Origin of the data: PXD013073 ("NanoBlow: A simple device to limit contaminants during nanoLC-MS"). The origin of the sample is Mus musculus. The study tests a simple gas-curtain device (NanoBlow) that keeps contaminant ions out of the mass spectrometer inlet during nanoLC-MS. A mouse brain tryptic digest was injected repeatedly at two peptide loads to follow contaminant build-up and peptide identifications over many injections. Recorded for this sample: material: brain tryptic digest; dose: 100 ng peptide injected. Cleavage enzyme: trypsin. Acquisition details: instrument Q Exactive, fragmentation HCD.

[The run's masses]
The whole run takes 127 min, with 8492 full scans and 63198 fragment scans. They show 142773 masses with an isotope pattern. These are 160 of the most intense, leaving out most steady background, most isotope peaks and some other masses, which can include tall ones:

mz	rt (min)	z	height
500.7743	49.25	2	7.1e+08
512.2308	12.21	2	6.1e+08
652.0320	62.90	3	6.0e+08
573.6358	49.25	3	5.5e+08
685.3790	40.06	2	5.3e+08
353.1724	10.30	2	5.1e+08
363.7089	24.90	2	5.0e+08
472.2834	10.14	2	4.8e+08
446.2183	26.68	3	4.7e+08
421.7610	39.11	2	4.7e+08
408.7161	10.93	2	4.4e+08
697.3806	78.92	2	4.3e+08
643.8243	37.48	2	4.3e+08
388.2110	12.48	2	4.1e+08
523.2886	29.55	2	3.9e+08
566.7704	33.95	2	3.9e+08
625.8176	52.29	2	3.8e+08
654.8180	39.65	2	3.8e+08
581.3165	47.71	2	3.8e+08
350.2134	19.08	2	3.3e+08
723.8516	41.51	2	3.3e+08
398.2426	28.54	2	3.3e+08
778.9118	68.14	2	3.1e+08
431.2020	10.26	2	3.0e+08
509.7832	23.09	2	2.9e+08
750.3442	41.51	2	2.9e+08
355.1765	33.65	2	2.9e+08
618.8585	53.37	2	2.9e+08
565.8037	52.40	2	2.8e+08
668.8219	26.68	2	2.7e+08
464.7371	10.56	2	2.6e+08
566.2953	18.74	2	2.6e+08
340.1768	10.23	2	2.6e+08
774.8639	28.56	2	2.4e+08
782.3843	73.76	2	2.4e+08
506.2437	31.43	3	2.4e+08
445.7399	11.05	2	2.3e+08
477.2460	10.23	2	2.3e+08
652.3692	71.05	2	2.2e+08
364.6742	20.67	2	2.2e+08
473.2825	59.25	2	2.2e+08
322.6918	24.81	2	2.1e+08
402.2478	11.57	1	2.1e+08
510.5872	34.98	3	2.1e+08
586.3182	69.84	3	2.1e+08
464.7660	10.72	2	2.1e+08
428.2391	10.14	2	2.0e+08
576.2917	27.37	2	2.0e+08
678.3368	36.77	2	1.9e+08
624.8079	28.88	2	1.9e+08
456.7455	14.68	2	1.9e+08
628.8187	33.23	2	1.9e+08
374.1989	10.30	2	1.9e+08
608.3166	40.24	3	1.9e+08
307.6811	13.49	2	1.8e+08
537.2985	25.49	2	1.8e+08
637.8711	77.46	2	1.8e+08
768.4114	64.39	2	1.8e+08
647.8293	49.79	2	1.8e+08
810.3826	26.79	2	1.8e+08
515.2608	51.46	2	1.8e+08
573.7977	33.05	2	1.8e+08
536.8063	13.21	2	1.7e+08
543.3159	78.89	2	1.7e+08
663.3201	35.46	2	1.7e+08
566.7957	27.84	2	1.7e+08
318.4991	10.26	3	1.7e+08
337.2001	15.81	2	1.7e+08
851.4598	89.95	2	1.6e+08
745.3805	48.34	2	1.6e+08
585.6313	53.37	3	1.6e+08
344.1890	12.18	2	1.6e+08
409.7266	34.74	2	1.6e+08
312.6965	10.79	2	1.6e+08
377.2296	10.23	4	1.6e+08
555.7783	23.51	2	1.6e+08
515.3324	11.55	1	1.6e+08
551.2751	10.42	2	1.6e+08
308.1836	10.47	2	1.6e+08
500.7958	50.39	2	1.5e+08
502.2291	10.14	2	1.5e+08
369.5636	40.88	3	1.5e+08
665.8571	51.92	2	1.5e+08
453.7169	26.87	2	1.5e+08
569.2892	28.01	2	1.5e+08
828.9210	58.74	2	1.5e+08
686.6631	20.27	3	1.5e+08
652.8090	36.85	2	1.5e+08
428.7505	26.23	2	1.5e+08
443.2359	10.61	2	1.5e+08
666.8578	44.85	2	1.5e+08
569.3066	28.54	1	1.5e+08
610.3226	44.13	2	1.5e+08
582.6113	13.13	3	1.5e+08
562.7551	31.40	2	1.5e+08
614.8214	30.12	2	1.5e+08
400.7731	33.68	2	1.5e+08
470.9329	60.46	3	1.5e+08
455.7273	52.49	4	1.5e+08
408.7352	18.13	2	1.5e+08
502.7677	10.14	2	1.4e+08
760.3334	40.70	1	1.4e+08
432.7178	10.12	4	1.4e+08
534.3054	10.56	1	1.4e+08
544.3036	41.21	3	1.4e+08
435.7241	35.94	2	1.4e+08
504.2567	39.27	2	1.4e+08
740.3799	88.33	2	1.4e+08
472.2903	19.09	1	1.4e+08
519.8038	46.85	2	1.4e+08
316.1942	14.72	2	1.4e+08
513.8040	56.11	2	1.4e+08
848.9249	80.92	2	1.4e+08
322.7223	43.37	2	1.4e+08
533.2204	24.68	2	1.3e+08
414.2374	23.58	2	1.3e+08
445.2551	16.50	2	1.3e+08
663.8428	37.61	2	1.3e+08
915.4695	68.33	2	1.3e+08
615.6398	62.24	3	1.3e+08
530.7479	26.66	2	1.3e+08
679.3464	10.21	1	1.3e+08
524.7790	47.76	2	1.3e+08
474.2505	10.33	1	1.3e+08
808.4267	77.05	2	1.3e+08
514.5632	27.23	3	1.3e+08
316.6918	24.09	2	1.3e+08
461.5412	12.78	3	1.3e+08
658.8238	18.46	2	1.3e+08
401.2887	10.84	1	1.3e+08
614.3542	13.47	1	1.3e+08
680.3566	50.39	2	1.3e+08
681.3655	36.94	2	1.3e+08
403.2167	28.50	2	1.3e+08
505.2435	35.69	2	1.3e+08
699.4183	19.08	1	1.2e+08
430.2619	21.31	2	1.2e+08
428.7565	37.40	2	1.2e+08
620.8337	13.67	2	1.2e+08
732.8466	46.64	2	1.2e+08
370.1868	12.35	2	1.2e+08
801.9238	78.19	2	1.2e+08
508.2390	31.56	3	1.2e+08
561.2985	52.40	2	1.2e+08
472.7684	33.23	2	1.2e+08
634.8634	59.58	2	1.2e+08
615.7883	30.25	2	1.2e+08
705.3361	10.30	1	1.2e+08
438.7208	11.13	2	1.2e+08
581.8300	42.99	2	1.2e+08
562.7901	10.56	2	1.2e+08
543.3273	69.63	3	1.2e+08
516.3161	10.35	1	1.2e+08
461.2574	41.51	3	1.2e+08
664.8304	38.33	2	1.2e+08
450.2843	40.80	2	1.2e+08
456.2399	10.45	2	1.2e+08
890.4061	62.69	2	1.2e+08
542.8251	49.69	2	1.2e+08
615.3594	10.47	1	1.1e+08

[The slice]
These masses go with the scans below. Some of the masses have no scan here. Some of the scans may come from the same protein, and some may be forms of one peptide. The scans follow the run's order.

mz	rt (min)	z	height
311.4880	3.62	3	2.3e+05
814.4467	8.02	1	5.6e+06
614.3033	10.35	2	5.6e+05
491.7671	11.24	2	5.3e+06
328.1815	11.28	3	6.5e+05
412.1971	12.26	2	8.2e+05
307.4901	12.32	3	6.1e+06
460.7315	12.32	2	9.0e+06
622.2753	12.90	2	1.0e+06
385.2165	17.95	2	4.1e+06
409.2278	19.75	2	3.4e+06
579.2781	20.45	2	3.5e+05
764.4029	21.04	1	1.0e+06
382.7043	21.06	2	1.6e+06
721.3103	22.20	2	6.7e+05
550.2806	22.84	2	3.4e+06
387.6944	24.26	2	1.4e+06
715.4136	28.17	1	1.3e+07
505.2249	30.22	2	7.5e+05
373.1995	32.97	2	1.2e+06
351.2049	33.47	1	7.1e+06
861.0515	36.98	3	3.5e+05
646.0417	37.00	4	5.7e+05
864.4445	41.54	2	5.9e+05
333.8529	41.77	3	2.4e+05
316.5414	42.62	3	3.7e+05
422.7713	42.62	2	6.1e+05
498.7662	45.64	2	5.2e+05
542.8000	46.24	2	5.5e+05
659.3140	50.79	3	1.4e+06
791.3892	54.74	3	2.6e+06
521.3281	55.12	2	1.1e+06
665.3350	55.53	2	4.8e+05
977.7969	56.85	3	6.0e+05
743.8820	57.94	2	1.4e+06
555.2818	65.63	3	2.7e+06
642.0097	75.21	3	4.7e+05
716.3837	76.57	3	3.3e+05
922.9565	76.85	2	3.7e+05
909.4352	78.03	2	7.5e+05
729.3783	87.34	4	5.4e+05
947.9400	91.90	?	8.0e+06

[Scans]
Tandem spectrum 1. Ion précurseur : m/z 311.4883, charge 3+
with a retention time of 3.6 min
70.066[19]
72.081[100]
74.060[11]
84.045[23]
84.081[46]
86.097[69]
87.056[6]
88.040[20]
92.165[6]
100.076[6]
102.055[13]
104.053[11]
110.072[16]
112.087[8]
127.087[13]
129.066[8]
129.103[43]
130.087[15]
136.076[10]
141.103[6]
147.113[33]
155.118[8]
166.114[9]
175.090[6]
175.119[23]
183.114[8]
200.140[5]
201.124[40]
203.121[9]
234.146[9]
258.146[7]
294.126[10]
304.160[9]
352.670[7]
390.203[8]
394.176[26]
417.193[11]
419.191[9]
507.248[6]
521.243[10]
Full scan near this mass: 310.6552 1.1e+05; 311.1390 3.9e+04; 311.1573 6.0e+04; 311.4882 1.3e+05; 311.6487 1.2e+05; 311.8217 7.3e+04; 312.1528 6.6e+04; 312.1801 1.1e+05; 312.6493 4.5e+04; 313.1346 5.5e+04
Candidate sequences:
  VEEEDRR [60%]
Assignments: Imm-V 72.081, Imm-E-18 84.045, Imm-D 88.040, Imm-E 102.055, Imm-R-17 112.087, y2(2+) 166.114, y1 175.119, a2 201.124, y5(2+) 352.670, y6(2+) 417.193

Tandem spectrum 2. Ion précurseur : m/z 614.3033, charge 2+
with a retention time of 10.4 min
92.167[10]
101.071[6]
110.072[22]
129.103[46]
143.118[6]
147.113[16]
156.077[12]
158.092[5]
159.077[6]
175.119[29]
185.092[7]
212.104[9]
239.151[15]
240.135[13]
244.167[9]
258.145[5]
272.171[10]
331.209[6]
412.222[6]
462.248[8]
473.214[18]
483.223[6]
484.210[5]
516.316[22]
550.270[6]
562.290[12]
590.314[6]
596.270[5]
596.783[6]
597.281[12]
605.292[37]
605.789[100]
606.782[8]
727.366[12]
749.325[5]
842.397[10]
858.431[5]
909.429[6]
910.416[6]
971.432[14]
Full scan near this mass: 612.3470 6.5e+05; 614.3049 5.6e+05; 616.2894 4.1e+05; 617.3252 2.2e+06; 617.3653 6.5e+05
Candidate sequences:
  QKEDHQTWR [99%]
Assignments: a1 101.071, Imm-H 110.072, y1-17 158.092, y1 175.119, b2-18 239.151, b2-17 240.135, KE internal 258.145, y3 462.248, b4-18 483.223, b4-17 484.210, y8(2+) 550.270, y4 590.314, precursor-18(2+) 605.292, precursor-17(2+) 605.789, y5 727.366, b6-17 749.325, y6 842.397, y7 971.432

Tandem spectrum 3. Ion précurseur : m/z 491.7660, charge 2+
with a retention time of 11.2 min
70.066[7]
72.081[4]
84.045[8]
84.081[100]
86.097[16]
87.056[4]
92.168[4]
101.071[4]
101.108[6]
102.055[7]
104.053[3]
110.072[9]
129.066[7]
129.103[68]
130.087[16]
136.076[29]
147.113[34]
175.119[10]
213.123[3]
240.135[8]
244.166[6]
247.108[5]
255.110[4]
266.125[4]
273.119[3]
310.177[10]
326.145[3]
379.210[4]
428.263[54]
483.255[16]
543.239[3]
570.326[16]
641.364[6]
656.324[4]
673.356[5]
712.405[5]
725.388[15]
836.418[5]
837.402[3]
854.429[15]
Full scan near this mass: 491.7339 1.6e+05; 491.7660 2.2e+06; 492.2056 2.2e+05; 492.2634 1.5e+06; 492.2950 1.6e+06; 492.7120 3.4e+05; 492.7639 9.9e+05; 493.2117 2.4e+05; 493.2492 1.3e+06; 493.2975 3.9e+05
Candidate sequences:
  KETSNLYK [99%]
Assignments: Imm-E-18 84.045, Imm-K-17 84.081, Imm-L/I 86.097, Imm-N 87.056, a1 101.108, Imm-E 102.055, y1-18 129.103, y1-17 130.087, Imm-Y 136.076, y1 147.113, b2-18 240.135, y2 310.177, precursor-17(2+) 483.255, b5-17 543.239, b6-17 656.324, b6 673.356, y6 725.388, b7 836.418, y7-17 837.402, y7 854.429

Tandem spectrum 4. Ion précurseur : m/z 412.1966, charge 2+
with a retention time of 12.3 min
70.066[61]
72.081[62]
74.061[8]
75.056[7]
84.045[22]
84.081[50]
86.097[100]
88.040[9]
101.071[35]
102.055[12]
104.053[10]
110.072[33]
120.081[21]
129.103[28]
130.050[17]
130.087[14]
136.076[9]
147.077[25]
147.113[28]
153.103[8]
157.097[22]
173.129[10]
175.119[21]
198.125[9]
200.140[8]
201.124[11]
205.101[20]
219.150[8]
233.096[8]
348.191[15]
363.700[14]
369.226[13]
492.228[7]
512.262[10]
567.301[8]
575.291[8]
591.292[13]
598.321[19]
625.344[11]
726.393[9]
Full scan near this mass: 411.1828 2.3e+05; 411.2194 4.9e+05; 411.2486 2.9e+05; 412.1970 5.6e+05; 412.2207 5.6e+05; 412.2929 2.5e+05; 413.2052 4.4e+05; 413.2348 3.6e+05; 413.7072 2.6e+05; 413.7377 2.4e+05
Candidate sequences:
  TMVAGC(+57.02)GK [80%]
  TMAVNC(+57.02)K [10%]
Assignments, assuming the first: Imm-V 72.081, a1 74.061, Imm-K-17 84.081, Imm-M 104.053, y1-18 129.103, y1-17 130.087, y1 147.113, a2 205.101, b2 233.096, y5 492.228, y6 591.292

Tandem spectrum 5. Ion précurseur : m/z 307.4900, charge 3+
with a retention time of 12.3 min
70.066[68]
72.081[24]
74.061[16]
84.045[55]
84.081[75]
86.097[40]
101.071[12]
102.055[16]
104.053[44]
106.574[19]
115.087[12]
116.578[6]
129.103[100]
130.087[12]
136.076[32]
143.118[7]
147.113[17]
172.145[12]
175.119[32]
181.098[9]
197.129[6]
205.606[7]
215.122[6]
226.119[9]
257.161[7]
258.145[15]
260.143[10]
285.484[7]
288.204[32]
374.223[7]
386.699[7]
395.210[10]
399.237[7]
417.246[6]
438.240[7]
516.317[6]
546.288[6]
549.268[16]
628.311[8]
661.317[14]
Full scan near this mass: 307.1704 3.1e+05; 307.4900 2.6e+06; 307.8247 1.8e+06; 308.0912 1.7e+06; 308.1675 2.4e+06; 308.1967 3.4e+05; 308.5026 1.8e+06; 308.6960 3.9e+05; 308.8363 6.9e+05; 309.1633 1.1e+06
Candidate sequences:
  MKDEELR [99%]
Assignments: Imm-E-18 84.045, Imm-K-17 84.081, Imm-L/I 86.097, Imm-E 102.055, Imm-M 104.053, y1 175.119, b2 260.143, y2 288.204, y6-17(2+) 386.699, y6(2+) 395.210, y3-18 399.237, y3 417.246, y4 546.288, y5 661.317

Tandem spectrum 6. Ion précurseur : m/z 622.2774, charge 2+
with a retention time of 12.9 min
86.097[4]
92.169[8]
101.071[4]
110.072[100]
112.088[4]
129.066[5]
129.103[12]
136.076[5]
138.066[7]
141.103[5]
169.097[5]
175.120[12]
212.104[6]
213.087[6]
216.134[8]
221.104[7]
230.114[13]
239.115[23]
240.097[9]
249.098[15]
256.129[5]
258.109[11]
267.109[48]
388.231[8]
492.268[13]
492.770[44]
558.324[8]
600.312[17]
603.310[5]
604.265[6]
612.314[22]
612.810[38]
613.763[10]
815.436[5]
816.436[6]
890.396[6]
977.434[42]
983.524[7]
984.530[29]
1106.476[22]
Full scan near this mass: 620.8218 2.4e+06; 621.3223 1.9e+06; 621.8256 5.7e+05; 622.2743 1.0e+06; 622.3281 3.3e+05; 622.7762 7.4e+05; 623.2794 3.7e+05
Candidate sequences:
  HESTSSYNYR [90%]
Assignments: Imm-H 110.072, Imm-R-17 112.088, Imm-Y 136.076, y1 175.120, a2 239.115, b2-18 249.098, b2 267.109, precursor-17(2+) 613.763, y7 890.396, y8 977.434, y9 1106.476
Likely also present: QEPASKPDVNR, 2+, precursor 620.82. Ions: b2 258.109, y3 388.231, y5 600.312, y7 815.436, y9 983.524

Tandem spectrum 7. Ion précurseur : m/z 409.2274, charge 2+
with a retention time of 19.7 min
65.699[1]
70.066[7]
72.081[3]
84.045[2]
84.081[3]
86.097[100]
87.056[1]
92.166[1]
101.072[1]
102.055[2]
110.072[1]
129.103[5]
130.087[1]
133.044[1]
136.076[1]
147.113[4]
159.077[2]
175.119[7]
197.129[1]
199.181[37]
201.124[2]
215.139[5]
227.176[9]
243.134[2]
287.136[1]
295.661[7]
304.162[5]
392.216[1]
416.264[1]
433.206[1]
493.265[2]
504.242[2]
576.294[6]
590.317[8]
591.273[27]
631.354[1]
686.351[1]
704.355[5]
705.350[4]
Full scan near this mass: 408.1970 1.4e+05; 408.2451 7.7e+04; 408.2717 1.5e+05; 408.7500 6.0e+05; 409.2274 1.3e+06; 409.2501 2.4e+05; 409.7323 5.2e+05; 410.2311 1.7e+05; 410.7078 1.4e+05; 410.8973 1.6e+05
Candidate sequences:
  LLSAEER [99%]
Assignments: Imm-E-18 84.045, Imm-L/I 86.097, Imm-E 102.055, SA internal 159.077, y1 175.119, a2 199.181, LS internal 201.124, b2 227.176, y2-17 287.136, y2 304.162, y3 433.206, y4 504.242, y5 591.273, y6-18 686.351, y6 704.355

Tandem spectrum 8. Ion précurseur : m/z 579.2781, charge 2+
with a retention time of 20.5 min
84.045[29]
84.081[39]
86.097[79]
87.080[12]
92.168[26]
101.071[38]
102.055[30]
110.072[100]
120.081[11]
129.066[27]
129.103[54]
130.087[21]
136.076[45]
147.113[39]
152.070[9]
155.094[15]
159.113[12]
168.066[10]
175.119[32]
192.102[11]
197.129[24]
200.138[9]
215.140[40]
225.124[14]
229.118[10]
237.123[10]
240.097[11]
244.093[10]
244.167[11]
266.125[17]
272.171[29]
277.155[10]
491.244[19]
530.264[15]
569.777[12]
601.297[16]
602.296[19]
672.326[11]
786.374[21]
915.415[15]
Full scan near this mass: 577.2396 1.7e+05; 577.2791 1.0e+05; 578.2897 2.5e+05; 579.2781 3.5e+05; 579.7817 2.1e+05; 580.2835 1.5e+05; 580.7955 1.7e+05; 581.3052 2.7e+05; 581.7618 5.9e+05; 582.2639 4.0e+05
Candidate sequences:
  EIENAAEEPR [99%]
Assignments: Imm-E-18 84.045, Imm-L/I 86.097, a1 102.055, y1 175.119, a2 215.140, b2-18 225.124, y2 272.171, y4 530.264, y5 601.297, y6 672.326, y7 786.374, y8 915.415

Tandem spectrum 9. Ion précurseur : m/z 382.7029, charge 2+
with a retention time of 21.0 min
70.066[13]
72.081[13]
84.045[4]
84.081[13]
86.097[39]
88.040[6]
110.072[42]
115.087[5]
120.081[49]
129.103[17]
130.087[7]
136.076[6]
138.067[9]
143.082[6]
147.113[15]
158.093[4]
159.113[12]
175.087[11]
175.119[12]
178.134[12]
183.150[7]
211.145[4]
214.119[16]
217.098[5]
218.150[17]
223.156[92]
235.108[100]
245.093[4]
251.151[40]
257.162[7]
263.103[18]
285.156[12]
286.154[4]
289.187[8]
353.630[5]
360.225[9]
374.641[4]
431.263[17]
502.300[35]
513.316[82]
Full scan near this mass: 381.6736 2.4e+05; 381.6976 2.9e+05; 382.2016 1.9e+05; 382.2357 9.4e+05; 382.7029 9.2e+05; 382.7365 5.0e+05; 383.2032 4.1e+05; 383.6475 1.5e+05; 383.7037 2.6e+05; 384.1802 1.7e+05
Candidate sequences:
  DFAAAAAK [99%]
Assignments: Imm-K-17 84.081, a1 88.040, Imm-F 120.081, y1-18 129.103, y1-17 130.087, y1 147.113, AAA internal 214.119, y2 218.150, a2 235.108, b2-18 245.093, b2 263.103, AAAA internal 285.156, y3 289.187, y4 360.225, y5 431.263, y6 502.300

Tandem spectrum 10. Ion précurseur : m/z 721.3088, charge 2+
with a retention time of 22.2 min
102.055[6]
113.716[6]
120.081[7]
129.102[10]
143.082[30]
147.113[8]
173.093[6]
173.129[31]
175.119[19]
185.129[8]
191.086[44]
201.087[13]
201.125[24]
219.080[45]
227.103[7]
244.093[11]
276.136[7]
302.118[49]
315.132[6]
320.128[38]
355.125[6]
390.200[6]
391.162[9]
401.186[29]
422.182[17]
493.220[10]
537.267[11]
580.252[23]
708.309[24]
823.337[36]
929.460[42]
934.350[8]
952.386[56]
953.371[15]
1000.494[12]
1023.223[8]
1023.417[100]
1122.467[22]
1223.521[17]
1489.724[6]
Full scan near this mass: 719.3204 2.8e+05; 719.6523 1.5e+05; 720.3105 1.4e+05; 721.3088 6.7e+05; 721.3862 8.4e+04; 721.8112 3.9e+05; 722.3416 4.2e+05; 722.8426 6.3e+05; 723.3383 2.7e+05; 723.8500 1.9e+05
Candidate sequences:
  SMTVAEDQSASC(+57.02)R [99%]
Assignments: Imm-E 102.055, AE-28 internal 173.093, TV-28 internal 173.129, y1 175.119, a2 191.086, AE internal 201.087, TV internal 201.125, b2 219.080, DQ internal 244.093, b3-18 302.118, b3 320.128, b4-18 401.186, y3 422.182, y4 493.220, y5 580.252, y6 708.309, y7 823.337, y8 952.386, y9 1023.417

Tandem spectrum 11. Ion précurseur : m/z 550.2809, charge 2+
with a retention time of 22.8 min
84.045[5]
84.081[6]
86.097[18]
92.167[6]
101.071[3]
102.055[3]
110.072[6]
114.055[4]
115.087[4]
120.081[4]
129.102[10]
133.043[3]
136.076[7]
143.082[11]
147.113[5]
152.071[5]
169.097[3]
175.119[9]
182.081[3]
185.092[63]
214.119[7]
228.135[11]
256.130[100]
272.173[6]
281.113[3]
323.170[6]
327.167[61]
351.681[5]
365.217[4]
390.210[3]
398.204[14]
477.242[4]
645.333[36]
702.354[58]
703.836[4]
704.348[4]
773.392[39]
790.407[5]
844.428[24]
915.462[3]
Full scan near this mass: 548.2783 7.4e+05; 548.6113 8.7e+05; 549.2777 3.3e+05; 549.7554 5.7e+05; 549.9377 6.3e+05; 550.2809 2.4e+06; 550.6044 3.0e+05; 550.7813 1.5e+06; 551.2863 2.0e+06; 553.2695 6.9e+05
Candidate sequences:
  (+42.01)-AAAAAGPASSQR [99%]
Assignments: Imm-Q-17 84.045, Imm-Q 101.071, b1 114.055, AA-28 internal 115.087, AA internal 143.082, PA internal 169.097, y1 175.119, b2 185.092, AAA internal 214.119, a3 228.135, b3 256.130, y6(2+) 323.170, b4 327.167, y7(2+) 351.681, y3 390.210, b5 398.204, y4 477.242, y6 645.333, y7 702.354, y8 773.392, y9 844.428, y10 915.462

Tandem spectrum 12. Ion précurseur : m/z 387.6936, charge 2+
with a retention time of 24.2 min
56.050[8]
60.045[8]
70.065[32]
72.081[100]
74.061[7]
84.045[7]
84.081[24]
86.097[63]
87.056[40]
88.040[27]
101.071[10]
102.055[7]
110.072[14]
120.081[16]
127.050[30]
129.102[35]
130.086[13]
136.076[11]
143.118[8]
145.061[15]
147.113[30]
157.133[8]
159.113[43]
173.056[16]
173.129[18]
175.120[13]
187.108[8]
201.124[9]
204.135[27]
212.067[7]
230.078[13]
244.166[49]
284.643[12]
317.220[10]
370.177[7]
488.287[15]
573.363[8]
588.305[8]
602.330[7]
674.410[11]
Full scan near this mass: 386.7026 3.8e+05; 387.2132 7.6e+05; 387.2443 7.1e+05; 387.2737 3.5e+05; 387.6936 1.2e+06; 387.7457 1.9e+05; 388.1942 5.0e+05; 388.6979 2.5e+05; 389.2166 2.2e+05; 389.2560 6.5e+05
Candidate sequences:
  GDNPFPK [98%]
Assignments: Imm-P 70.065, Imm-K-17 84.081, Imm-N 87.056, Imm-D 88.040, Imm-F 120.081, y1-18 129.102, y1-17 130.086, a2 145.061, y1 147.113, b2 173.056, y2 244.166, y4 488.287, y5 602.330

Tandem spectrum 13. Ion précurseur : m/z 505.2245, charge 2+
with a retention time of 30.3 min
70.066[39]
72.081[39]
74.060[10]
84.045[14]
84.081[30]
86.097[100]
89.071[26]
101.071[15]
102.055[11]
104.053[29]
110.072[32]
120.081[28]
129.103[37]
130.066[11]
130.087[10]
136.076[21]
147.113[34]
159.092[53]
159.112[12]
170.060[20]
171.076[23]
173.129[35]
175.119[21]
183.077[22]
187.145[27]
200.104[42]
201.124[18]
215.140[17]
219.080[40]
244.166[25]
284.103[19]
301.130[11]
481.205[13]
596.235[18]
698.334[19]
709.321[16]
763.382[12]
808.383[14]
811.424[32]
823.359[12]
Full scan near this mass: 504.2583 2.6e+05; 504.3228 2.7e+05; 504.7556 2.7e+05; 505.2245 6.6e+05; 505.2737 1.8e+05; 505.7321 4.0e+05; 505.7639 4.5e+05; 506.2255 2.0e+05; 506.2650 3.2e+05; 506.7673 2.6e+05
Candidate sequences:
  WNIDSSC(+57.02)K [99%]
Assignments: Imm-K-17 84.081, Imm-L/I 86.097, y1-18 129.103, y1-17 130.087, y1 147.113, Imm-W 159.092, b2-17 284.103, b2 301.130, y4 481.205, y5 596.235, y6 709.321, y7 823.359

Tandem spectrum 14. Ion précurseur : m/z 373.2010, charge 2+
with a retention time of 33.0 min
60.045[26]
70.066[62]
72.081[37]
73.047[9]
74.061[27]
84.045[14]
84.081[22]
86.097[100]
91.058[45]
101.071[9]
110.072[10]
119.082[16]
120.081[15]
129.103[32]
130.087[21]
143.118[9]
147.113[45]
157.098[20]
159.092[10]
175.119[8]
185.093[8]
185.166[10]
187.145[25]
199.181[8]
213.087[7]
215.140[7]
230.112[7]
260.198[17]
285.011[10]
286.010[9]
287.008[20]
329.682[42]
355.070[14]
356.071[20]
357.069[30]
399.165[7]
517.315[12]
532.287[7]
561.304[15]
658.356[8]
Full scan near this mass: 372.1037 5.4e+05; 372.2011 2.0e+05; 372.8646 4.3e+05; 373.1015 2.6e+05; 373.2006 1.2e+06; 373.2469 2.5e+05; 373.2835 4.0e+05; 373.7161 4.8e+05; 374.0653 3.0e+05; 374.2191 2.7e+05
Candidate sequences:
  SPASIDR [25%]
Assignments: a1 60.045, Imm-P 70.066, Imm-L/I 86.097, a2 157.098, y1 175.119, b2 185.093, y6(2+) 329.682, y5 561.304, y6 658.356

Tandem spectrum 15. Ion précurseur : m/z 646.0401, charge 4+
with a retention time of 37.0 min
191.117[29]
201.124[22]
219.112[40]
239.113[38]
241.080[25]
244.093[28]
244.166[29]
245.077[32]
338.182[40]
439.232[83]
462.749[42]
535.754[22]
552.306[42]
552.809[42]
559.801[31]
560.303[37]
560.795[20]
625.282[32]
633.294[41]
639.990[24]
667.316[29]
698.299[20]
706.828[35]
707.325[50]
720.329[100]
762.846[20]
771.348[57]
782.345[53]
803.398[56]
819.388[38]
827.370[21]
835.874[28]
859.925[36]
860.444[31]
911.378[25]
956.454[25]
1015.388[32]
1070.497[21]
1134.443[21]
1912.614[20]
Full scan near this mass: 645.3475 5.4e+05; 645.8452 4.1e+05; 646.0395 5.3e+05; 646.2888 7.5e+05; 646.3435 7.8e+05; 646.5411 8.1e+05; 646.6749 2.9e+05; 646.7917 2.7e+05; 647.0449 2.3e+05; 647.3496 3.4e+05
Candidate sequences:
  THVTPMDEEENEVNHVSGGQESR [99%]
Assignments: VT internal 201.124, b2 239.113, EN internal 244.093, DE internal 245.077, b3 338.182, b4 439.232, y10(2+) 535.754, y6 633.294, b6 667.316, y13(2+) 706.828, y13(2+)+i 707.325, y7 720.329, y14-17(2+) 762.846, y14(2+) 771.348, b7 782.345, y8 819.388, y22(3+) 827.370, y15(2+) 835.874, b8 911.378, y9 956.454, y10 1070.497

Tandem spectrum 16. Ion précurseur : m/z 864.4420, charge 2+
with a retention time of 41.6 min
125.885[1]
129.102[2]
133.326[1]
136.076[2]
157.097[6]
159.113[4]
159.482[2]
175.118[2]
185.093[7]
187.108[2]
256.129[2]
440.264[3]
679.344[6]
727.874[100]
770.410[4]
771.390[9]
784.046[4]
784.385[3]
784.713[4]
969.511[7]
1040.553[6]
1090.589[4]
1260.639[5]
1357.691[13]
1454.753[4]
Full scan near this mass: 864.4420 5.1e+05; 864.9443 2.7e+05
Candidate sequences:
  SVSPPGYAAQTAASPAPR [99%]
Assignments: Imm-Y 136.076, SP-28 internal 157.097, a2 159.113, y1 175.118, SP internal 185.093, b2 187.108, b3-18 256.129, y4 440.264, y14(2+) 679.344, y15(2+) 727.874, y8 770.410, y16(2+) 771.390, y10 969.511, y11 1040.553, y13 1260.639, y14 1357.691, y15 1454.753

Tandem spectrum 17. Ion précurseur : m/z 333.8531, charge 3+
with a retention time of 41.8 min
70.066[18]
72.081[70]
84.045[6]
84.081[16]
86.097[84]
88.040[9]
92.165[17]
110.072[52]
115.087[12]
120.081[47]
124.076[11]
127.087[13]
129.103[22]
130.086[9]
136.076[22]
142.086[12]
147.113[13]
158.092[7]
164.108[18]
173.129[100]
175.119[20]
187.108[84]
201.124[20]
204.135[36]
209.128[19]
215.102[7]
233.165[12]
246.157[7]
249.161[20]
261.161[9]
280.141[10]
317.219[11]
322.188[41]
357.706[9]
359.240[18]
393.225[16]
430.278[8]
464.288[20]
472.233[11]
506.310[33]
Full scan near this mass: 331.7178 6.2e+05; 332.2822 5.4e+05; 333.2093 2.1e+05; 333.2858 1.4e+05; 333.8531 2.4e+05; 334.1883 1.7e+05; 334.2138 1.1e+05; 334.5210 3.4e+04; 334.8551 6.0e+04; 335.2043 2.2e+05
Candidate sequences:
  DVAAHFLAR [99%]
Assignments: Imm-V 72.081, Imm-L/I 86.097, a1 88.040, Imm-H 110.072, Imm-F 120.081, y1-17 158.092, y1 175.119, a2 187.108, b2 215.102, FL-28 internal 233.165, y2 246.157, FL internal 261.161, AAH internal 280.141, y5(2+) 322.188, y6(2+) 357.706, y3 359.240, y7(2+) 393.225, y4 506.310

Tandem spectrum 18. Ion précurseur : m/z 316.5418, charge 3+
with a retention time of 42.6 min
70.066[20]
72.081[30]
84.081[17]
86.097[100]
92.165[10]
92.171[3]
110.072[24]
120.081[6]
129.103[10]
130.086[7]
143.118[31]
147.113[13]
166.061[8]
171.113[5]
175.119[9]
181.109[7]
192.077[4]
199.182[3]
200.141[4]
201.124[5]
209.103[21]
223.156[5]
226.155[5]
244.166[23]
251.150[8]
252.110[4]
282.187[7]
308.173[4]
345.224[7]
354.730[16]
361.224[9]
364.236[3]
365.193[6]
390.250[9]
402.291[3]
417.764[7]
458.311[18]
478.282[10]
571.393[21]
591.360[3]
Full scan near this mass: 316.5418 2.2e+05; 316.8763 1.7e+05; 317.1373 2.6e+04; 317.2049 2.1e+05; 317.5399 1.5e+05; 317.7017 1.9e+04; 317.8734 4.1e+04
Candidate sequences:
  LLHNILPK [99%]
Assignments: Imm-P 70.066, Imm-K-17 84.081, Imm-L/I 86.097, Imm-H 110.072, y1-18 129.103, y1-17 130.086, y1 147.113, a2 199.182, LH-28 internal 223.156, y2-18 226.155, y2 244.166, LH internal 251.150, HN internal 252.110, y6(2+) 361.224, b3 364.236, LHN internal 365.193, y7(2+) 417.764, b4 478.282, b5 591.360

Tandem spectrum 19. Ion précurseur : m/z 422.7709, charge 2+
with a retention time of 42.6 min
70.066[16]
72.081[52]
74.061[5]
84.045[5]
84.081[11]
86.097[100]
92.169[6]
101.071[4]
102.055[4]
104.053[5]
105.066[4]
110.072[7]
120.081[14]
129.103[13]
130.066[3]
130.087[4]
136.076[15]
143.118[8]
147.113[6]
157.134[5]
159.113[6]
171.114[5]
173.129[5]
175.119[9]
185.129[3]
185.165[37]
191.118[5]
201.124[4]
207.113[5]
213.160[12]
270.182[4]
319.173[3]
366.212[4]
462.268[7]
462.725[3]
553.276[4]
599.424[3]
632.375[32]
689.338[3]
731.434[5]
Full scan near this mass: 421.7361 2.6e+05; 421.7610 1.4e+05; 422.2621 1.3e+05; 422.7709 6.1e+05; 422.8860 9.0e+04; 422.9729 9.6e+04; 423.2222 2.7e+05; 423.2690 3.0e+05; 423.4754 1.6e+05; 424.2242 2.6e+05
Candidate sequences:
  LVGIISSR [60%]
Assignments: Imm-V 72.081, Imm-L/I 86.097, GI-28 internal 143.118, GI internal 171.114, IS-28 internal 173.129, y1 175.119, a2 185.165, IS internal 201.124, b2 213.160, b3 270.182, y4 462.268, y6 632.375

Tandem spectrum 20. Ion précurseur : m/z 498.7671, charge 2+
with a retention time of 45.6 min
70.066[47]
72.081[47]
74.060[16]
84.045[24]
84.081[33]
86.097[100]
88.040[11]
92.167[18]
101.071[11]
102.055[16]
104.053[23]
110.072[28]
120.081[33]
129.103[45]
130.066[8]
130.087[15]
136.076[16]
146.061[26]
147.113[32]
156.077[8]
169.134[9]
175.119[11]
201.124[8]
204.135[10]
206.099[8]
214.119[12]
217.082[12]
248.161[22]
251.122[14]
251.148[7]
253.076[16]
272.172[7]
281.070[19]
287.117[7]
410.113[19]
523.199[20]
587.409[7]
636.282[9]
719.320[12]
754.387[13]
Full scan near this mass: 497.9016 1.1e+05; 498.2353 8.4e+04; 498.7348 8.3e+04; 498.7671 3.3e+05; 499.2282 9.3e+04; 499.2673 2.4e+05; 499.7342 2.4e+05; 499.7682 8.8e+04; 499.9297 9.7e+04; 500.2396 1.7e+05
Candidate sequences:
  ETEYLITK [95%]
Assignments: Imm-T 74.060, Imm-E-18 84.045, Imm-K-17 84.081, Imm-L/I 86.097, a1 102.055, y1-18 129.103, y1-17 130.087, Imm-Y 136.076, y1 147.113, y2 248.161, b4 523.199, b5 636.282

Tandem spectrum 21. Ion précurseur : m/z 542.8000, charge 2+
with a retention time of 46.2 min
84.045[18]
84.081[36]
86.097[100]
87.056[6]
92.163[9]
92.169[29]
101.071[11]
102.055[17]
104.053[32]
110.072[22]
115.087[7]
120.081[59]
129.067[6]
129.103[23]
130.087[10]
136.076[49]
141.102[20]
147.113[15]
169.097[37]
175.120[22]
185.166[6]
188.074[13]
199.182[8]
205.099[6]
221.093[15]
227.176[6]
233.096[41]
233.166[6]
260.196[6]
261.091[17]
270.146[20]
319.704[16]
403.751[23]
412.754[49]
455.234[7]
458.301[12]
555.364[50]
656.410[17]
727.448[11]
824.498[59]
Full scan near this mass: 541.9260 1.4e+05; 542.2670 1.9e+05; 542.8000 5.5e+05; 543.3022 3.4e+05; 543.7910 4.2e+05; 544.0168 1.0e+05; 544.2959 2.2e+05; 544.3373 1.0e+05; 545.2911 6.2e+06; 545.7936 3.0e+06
Candidate sequences:
  MEPATPLAVR [99%]
Assignments: Imm-E-18 84.045, Imm-L/I 86.097, Imm-E 102.055, Imm-M 104.053, PA-28 internal 141.102, PA internal 169.097, y1 175.120, a2 233.096, b2 261.091, PAT internal 270.146, y6-18(2+) 319.704, y8-18(2+) 403.751, y8(2+) 412.754, y5 555.364, y6 656.410, y7 727.448, y8 824.498

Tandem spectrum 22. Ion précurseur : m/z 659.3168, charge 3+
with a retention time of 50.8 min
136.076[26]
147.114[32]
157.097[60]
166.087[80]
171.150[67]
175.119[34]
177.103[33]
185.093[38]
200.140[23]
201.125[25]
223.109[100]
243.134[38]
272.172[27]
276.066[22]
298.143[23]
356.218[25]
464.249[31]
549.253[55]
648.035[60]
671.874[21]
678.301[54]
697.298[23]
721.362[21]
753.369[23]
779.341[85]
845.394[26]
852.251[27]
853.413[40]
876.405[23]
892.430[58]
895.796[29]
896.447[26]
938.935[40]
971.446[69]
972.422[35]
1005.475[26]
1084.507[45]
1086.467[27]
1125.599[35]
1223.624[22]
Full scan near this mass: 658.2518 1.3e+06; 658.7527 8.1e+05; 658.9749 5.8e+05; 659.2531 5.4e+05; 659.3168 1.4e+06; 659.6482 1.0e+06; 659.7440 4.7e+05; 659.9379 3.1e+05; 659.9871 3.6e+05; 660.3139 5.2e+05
Candidate sequences:
  VGGTDGHEAFLLTEGSEEK [90%]
Assignments: y1 147.114, b2 157.097, y5 549.253, y6 678.301, y7 779.341, y8 892.430, y18(2+) 938.935, b11 1084.507, y11 1223.624

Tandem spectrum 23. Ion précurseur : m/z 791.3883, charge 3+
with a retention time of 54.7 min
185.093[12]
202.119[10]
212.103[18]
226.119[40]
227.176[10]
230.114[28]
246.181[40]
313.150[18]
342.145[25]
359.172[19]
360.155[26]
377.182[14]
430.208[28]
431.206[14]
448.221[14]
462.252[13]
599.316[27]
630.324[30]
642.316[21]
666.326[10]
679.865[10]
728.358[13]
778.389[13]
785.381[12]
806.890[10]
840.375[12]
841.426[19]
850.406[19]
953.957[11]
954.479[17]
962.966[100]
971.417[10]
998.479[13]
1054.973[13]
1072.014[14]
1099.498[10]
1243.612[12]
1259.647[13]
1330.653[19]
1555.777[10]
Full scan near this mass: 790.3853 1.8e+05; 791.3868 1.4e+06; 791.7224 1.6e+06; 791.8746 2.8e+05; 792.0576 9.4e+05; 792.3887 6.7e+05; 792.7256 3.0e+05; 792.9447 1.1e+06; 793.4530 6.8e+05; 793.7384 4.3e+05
Candidate sequences:
  QTFAPQSGPQSSSDILEHTDVK [99%]
Assignments: a2 202.119, b2-18 212.103, PQ internal 226.119, IL internal 227.176, b2 230.114, y2 246.181, PQS internal 313.150, b3-18 359.172, b3-17 360.155, b3 377.182, b4-18 430.208, b4 448.221, y4 462.252, y5 599.316, y6 728.358, y14(2+) 778.389, precursor-18(3+) 785.381, y15(2+) 806.890, y7 841.426, y16(2+) 850.406, y18-18(2+) 953.957, y18(2+) 962.966, y19(2+) 998.479, b20-18(2+) 1054.973, y20(2+) 1072.014, y11 1243.612, y12 1330.653, y14 1555.777

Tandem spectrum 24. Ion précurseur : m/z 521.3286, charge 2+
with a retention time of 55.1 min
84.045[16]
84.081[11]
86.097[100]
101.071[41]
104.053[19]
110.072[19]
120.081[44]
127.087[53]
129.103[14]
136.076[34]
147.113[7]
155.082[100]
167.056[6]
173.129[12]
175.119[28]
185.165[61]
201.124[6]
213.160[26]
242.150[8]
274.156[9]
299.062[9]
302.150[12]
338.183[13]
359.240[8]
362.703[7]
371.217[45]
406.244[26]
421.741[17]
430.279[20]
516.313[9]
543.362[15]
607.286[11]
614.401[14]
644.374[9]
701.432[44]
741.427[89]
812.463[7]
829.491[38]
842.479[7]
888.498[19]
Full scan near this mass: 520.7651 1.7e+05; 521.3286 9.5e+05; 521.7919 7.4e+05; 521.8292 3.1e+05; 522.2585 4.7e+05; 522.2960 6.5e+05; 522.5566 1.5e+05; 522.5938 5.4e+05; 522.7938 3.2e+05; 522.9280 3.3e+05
Candidate sequences:
  VLQSALAAIR [99%]
Assignments: Imm-Q-17 84.045, Imm-L/I 86.097, Imm-Q 101.071, y1 175.119, a2 185.165, b2 213.160, y3 359.240, y8-18(2+) 406.244, y4 430.279, y5 543.362, y6 614.401, y7 701.432, y8-17 812.463, y8 829.491

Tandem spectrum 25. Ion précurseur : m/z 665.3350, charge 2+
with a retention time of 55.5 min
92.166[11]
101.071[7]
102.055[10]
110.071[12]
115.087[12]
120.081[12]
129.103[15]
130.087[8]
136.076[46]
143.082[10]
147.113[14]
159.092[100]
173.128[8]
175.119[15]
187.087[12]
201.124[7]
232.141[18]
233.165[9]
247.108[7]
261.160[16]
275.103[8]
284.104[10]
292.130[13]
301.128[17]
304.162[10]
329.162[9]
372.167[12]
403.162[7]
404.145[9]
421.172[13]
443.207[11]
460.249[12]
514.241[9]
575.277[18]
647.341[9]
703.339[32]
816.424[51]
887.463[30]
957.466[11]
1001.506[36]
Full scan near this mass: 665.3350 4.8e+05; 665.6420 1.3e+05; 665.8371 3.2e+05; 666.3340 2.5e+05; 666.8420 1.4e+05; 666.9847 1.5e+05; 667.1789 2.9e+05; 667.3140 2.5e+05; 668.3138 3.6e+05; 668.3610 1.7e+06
Candidate sequences:
  AAWNALQDEVGR [99%]
Assignments: Imm-Q 101.071, Imm-E 102.055, a2 115.087, b2 143.082, Imm-W 159.092, y1 175.119, y2 232.141, WN internal 301.128, b3 329.162, AWN internal 372.167, b4 443.207, y4 460.249, b5 514.241, y5 575.277, y6 703.339, y7 816.424, y8 887.463, y9 1001.506

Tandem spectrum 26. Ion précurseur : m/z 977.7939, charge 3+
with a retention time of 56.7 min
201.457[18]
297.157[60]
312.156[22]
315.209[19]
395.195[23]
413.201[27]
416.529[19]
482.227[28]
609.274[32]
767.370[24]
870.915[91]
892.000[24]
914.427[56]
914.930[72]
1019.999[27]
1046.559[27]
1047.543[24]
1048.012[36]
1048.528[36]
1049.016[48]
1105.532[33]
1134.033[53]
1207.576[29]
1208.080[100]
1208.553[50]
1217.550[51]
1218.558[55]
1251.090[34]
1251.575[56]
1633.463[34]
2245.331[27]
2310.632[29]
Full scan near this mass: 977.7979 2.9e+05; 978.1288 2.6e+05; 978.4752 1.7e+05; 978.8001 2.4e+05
Candidate sequences:
  ESLTSFGN(+0.98)GPLSPGGPSKPGGGGGGPGSSSTSR [90%]
Assignments: b3-18 312.156, b4-18 413.201, y15(2+) 609.274, y21(2+) 870.915, y22(2+) 914.427, y22(2+)+i 914.930, y25(2+) 1048.012, b24(2+) 1049.016, y26(2+) 1105.532, y27(2+) 1134.033, y28(2+) 1207.576, y15 1217.550, y15+i 1218.558, y29(2+) 1251.090

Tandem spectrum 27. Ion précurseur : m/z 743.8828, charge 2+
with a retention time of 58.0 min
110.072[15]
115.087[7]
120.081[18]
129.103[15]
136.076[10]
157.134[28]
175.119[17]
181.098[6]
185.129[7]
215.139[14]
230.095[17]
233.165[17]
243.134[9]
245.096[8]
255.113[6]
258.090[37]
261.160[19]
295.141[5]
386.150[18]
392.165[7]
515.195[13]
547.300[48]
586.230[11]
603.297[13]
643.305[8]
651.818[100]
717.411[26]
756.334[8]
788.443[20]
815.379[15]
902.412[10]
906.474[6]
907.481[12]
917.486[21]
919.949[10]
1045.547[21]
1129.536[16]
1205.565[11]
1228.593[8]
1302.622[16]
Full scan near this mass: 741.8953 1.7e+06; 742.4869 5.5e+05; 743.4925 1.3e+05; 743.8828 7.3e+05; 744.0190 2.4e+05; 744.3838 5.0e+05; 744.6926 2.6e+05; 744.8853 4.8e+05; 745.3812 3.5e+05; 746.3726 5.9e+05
Candidate sequences:
  AIPC(+57.02)QEAGLPFQR [99%]
Assignments: Imm-F 120.081, a2 157.134, y1 175.119, b2 185.129, PC(+57.02)-28 internal 230.095, PC(+57.02) internal 258.090, PC(+57.02)Q internal 386.150, PC(+57.02)QE internal 515.195, y4 547.300, PC(+57.02)QEA internal 586.230, y10(2+) 603.297, y11-17(2+) 643.305, y11(2+) 651.818, y6 717.411, y7 788.443, y8 917.486, y9 1045.547, y10 1205.565, y11 1302.622

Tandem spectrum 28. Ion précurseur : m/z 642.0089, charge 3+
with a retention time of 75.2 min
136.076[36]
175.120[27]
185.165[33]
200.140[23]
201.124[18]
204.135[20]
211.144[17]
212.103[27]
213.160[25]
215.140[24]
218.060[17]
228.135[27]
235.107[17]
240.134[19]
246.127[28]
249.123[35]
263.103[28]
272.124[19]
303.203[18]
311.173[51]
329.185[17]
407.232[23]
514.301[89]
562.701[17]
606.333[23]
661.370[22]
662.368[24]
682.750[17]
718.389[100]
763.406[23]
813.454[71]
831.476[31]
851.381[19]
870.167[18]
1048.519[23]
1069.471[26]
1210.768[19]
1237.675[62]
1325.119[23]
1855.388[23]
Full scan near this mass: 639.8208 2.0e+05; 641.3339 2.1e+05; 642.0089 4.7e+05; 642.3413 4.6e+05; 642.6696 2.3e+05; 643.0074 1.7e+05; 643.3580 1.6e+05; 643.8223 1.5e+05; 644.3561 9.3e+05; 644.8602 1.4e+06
Candidate sequences:
  YKDGVVTIGC(+57.02)IGFPNVGK [90%]
Assignments: Imm-Y 136.076, y2 204.135, DGV internal 272.124, y3 303.203, PNV internal 311.173, y5 514.301, y6 661.370, y7 718.389, b7 763.406, y8 831.476, y10 1048.519

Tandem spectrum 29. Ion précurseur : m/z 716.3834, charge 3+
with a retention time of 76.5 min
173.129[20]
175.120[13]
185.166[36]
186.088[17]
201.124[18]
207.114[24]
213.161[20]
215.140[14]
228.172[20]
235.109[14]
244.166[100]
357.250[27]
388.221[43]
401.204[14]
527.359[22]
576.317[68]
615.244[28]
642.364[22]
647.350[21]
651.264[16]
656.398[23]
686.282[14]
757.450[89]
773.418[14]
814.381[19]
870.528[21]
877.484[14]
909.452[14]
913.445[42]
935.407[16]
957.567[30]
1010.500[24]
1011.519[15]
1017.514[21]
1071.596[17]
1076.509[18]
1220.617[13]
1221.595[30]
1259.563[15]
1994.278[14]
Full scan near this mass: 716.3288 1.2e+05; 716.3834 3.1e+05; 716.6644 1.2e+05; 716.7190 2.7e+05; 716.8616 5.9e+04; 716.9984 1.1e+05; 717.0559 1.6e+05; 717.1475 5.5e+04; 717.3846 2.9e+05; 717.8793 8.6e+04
Candidate sequences:
  VKPEC(+57.02)LDAYNSLTEAVLPK [99%]
Assignments: SL-28 internal 173.129, VL-28 internal 185.166, SL internal 201.124, AY-28 internal 207.114, VL internal 213.161, LT internal 215.140, b2 228.172, AY internal 235.109, y2 244.166, y3 357.250, TEAV internal 401.204, y5 527.359, PEC(+57.02)LD internal 615.244, y6 656.398, PEC(+57.02)LDA internal 686.282, y7 757.450, y8 870.528, b8 913.445, y9 957.567, y10 1071.596, b9 1076.509, b11-18 1259.563

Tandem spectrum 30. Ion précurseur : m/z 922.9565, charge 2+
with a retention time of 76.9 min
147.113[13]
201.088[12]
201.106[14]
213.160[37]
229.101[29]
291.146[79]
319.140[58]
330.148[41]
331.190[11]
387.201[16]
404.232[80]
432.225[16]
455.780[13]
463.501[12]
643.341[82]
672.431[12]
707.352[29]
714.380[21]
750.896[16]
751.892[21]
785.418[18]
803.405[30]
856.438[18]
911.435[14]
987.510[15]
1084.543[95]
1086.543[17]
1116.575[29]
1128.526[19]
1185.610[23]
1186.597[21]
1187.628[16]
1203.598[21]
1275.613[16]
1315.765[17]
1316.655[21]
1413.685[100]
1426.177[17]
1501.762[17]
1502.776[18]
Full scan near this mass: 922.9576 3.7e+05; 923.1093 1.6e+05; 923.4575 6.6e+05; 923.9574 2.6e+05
Candidate sequences:
  GGGFLPMTPMAAAPEGNVK [99%]
Assignments: y1 147.113, PM-28 internal 201.106, PM internal 229.101, a4 291.146, b4 319.140, PMT internal 330.148, a5 404.232, b5 432.225, y6 643.341, y14(2+) 707.352, y7 714.380, y8 785.418, y9 856.438, y10 987.510, y11 1084.543, y12 1185.610, y13 1316.655, y14 1413.685

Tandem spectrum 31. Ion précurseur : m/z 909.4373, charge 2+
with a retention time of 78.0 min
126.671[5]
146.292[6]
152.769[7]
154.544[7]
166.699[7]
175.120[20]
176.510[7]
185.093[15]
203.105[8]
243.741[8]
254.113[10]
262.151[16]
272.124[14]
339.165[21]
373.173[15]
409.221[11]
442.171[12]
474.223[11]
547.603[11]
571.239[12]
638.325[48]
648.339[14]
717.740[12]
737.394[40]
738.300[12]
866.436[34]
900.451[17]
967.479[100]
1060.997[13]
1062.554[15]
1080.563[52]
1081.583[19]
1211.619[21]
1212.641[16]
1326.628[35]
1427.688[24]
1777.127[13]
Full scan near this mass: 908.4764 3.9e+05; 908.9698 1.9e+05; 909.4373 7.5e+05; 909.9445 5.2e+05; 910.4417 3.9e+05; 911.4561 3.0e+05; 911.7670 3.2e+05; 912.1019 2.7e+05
Candidate sequences:
  STTTTDMITEVGTAFSR [99%]
Assignments: y1 175.120, y2 262.151, b3-18 272.124, b4-18 373.173, y3 409.221, b5-18 474.223, y6 638.325, y7 737.394, b7 738.300, y8 866.436, y9 967.479, y10-18 1062.554, y10 1080.563, y11 1211.619, y12 1326.628, y13 1427.688

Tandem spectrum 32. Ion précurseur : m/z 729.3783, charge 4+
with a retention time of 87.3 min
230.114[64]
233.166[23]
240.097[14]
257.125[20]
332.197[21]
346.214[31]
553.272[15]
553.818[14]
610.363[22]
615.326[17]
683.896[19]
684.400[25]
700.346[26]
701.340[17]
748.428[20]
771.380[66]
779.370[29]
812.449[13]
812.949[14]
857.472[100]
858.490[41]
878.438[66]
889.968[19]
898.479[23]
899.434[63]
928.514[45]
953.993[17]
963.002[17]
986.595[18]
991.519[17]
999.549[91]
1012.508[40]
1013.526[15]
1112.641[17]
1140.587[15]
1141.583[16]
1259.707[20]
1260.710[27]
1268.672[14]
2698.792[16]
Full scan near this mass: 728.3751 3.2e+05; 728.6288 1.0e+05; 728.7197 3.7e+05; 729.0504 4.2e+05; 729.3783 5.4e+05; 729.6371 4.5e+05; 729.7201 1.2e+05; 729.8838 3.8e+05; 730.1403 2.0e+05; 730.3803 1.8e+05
Candidate sequences:
  LGEHNIN(+0.98)VLEGNEQFIDAANIIKHPK [50%]
  LGEHN(+0.98)INVLEGNEQFIDAANIIKHPK [35%]
Assignments, assuming the first: y10(2+) 553.818, y11(2+) 610.363, y12(2+) 683.896, y12(2+)+i 684.400, b7 779.370, y14(2+) 812.449, y14(2+)+i 812.949, b8 878.438, y17-17(2+) 953.993, b9 991.519

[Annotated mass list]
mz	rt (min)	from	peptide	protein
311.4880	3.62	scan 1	VEEEDRR (uncertain)	Epb41l3, if the peptide is right
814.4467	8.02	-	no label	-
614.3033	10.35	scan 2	QKEDHQTWR	Slc12a5
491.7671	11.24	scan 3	KETSNLYK	Nipsnap1
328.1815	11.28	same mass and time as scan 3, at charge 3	KETSNLYK	Nipsnap1
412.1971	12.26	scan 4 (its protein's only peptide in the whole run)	TMVAGC(+57.02)GK (uncertain)	Cd151, if the peptide is right (rests on one peptide)
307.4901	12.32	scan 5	MKDEELR	Septin5
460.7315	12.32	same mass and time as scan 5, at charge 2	MKDEELR	Septin5
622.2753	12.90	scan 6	HESTSSYNYR	Itpr1
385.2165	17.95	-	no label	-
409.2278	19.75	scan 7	LLSAEER	Septin5 (or a close relative)
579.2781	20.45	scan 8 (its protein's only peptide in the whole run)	EIENAAEEPR	Usp47 (or a close relative) (rests on one peptide)
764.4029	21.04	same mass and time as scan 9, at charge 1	DFAAAAAK	Epb41l3
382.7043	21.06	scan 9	DFAAAAAK	Epb41l3
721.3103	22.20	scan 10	SMTVAEDQSASC(+57.02)R	Map4
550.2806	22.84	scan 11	(+42.01)-AAAAAGPASSQR	Sugt1
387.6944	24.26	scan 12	GDNPFPK	Akr1a1
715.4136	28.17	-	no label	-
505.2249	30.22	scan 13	WNIDSSC(+57.02)K	Tfrc
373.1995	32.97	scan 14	SPASIDR (only a guess)	-
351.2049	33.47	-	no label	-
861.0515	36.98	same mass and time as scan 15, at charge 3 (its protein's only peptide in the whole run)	THVTPMDEEENEVNHVSGGQESR	Wdr48 (rests on one peptide)
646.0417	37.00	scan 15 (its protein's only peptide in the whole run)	THVTPMDEEENEVNHVSGGQESR	Wdr48 (rests on one peptide)
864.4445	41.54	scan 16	SVSPPGYAAQTAASPAPR	Adcy5
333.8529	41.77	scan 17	DVAAHFLAR	Adcy5 (or a close relative)
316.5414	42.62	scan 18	LLHNILPK	Adcy5 (or a close relative)
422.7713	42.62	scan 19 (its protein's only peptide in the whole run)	LVGIISSR (uncertain)	Impdh2, if the peptide is right (rests on one peptide)
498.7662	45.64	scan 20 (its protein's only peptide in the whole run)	ETEYLITK	Uncharacterized protein (Q8BPU3) (rests on one peptide)
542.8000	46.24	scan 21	MEPATPLAVR	Rab3gap2
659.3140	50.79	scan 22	VGGTDGHEAFLLTEGSEEK	Mfn2
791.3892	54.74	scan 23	QTFAPQSGPQSSSDILEHTDVK	Rtn3
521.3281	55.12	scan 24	VLQSALAAIR	Ilf2
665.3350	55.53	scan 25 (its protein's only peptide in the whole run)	AAWNALQDEVGR	Opa3 (rests on one peptide)
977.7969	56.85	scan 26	ESLTSFGN(+0.98)GPLSPGGPSKPGGGGGGPGSSSTSR	Itpr1
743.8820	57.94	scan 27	AIPC(+57.02)QEAGLPFQR	Mpp3
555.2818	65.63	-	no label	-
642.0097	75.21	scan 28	YKDGVVTIGC(+57.02)IGFPNVGK	Gnl1
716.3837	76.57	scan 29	VKPEC(+57.02)LDAYNSLTEAVLPK	Nipsnap1
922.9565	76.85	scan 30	GGGFLPMTPMAAAPEGNVK	Itpr1
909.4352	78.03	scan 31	STTTTDMITEVGTAFSR	Naxd
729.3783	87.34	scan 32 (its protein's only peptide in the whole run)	LGEHNIN(+0.98)VLEGNEQFIDAANIIKHPK (site uncertain)	Try10 (rests on one peptide)
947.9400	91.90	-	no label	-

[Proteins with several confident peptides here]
- Scans 3 and 29: 2 peptides of Protein NipSnap homolog 1 (Nipsnap1, O55125). These scans cover residues 66-73 and 79-97 of its 284 residues.
- Scans 5 and 7: 2 peptides of Septin-5 (Septin5, Q9Z2Q6). These scans cover residues 75-81 and 347-353 of its 369 residues. 1 of the peptides could also come from a close relative.
- Scans 6, 26 and 30: 3 peptides of Inositol 1,4,5-trisphosphate-gated calcium channel ITPR1 (Itpr1, P11881). These scans cover residues 938-956, 1165-1174 and 1754-1786 of its 2749 residues.
- Scans 16, 17 and 18: 3 peptides of Adenylate cyclase type 5 (Adcy5, P84309). These scans cover residues 6-23 and 1040-1056 of its 1262 residues. 2 of the peptides could also come from a close relative.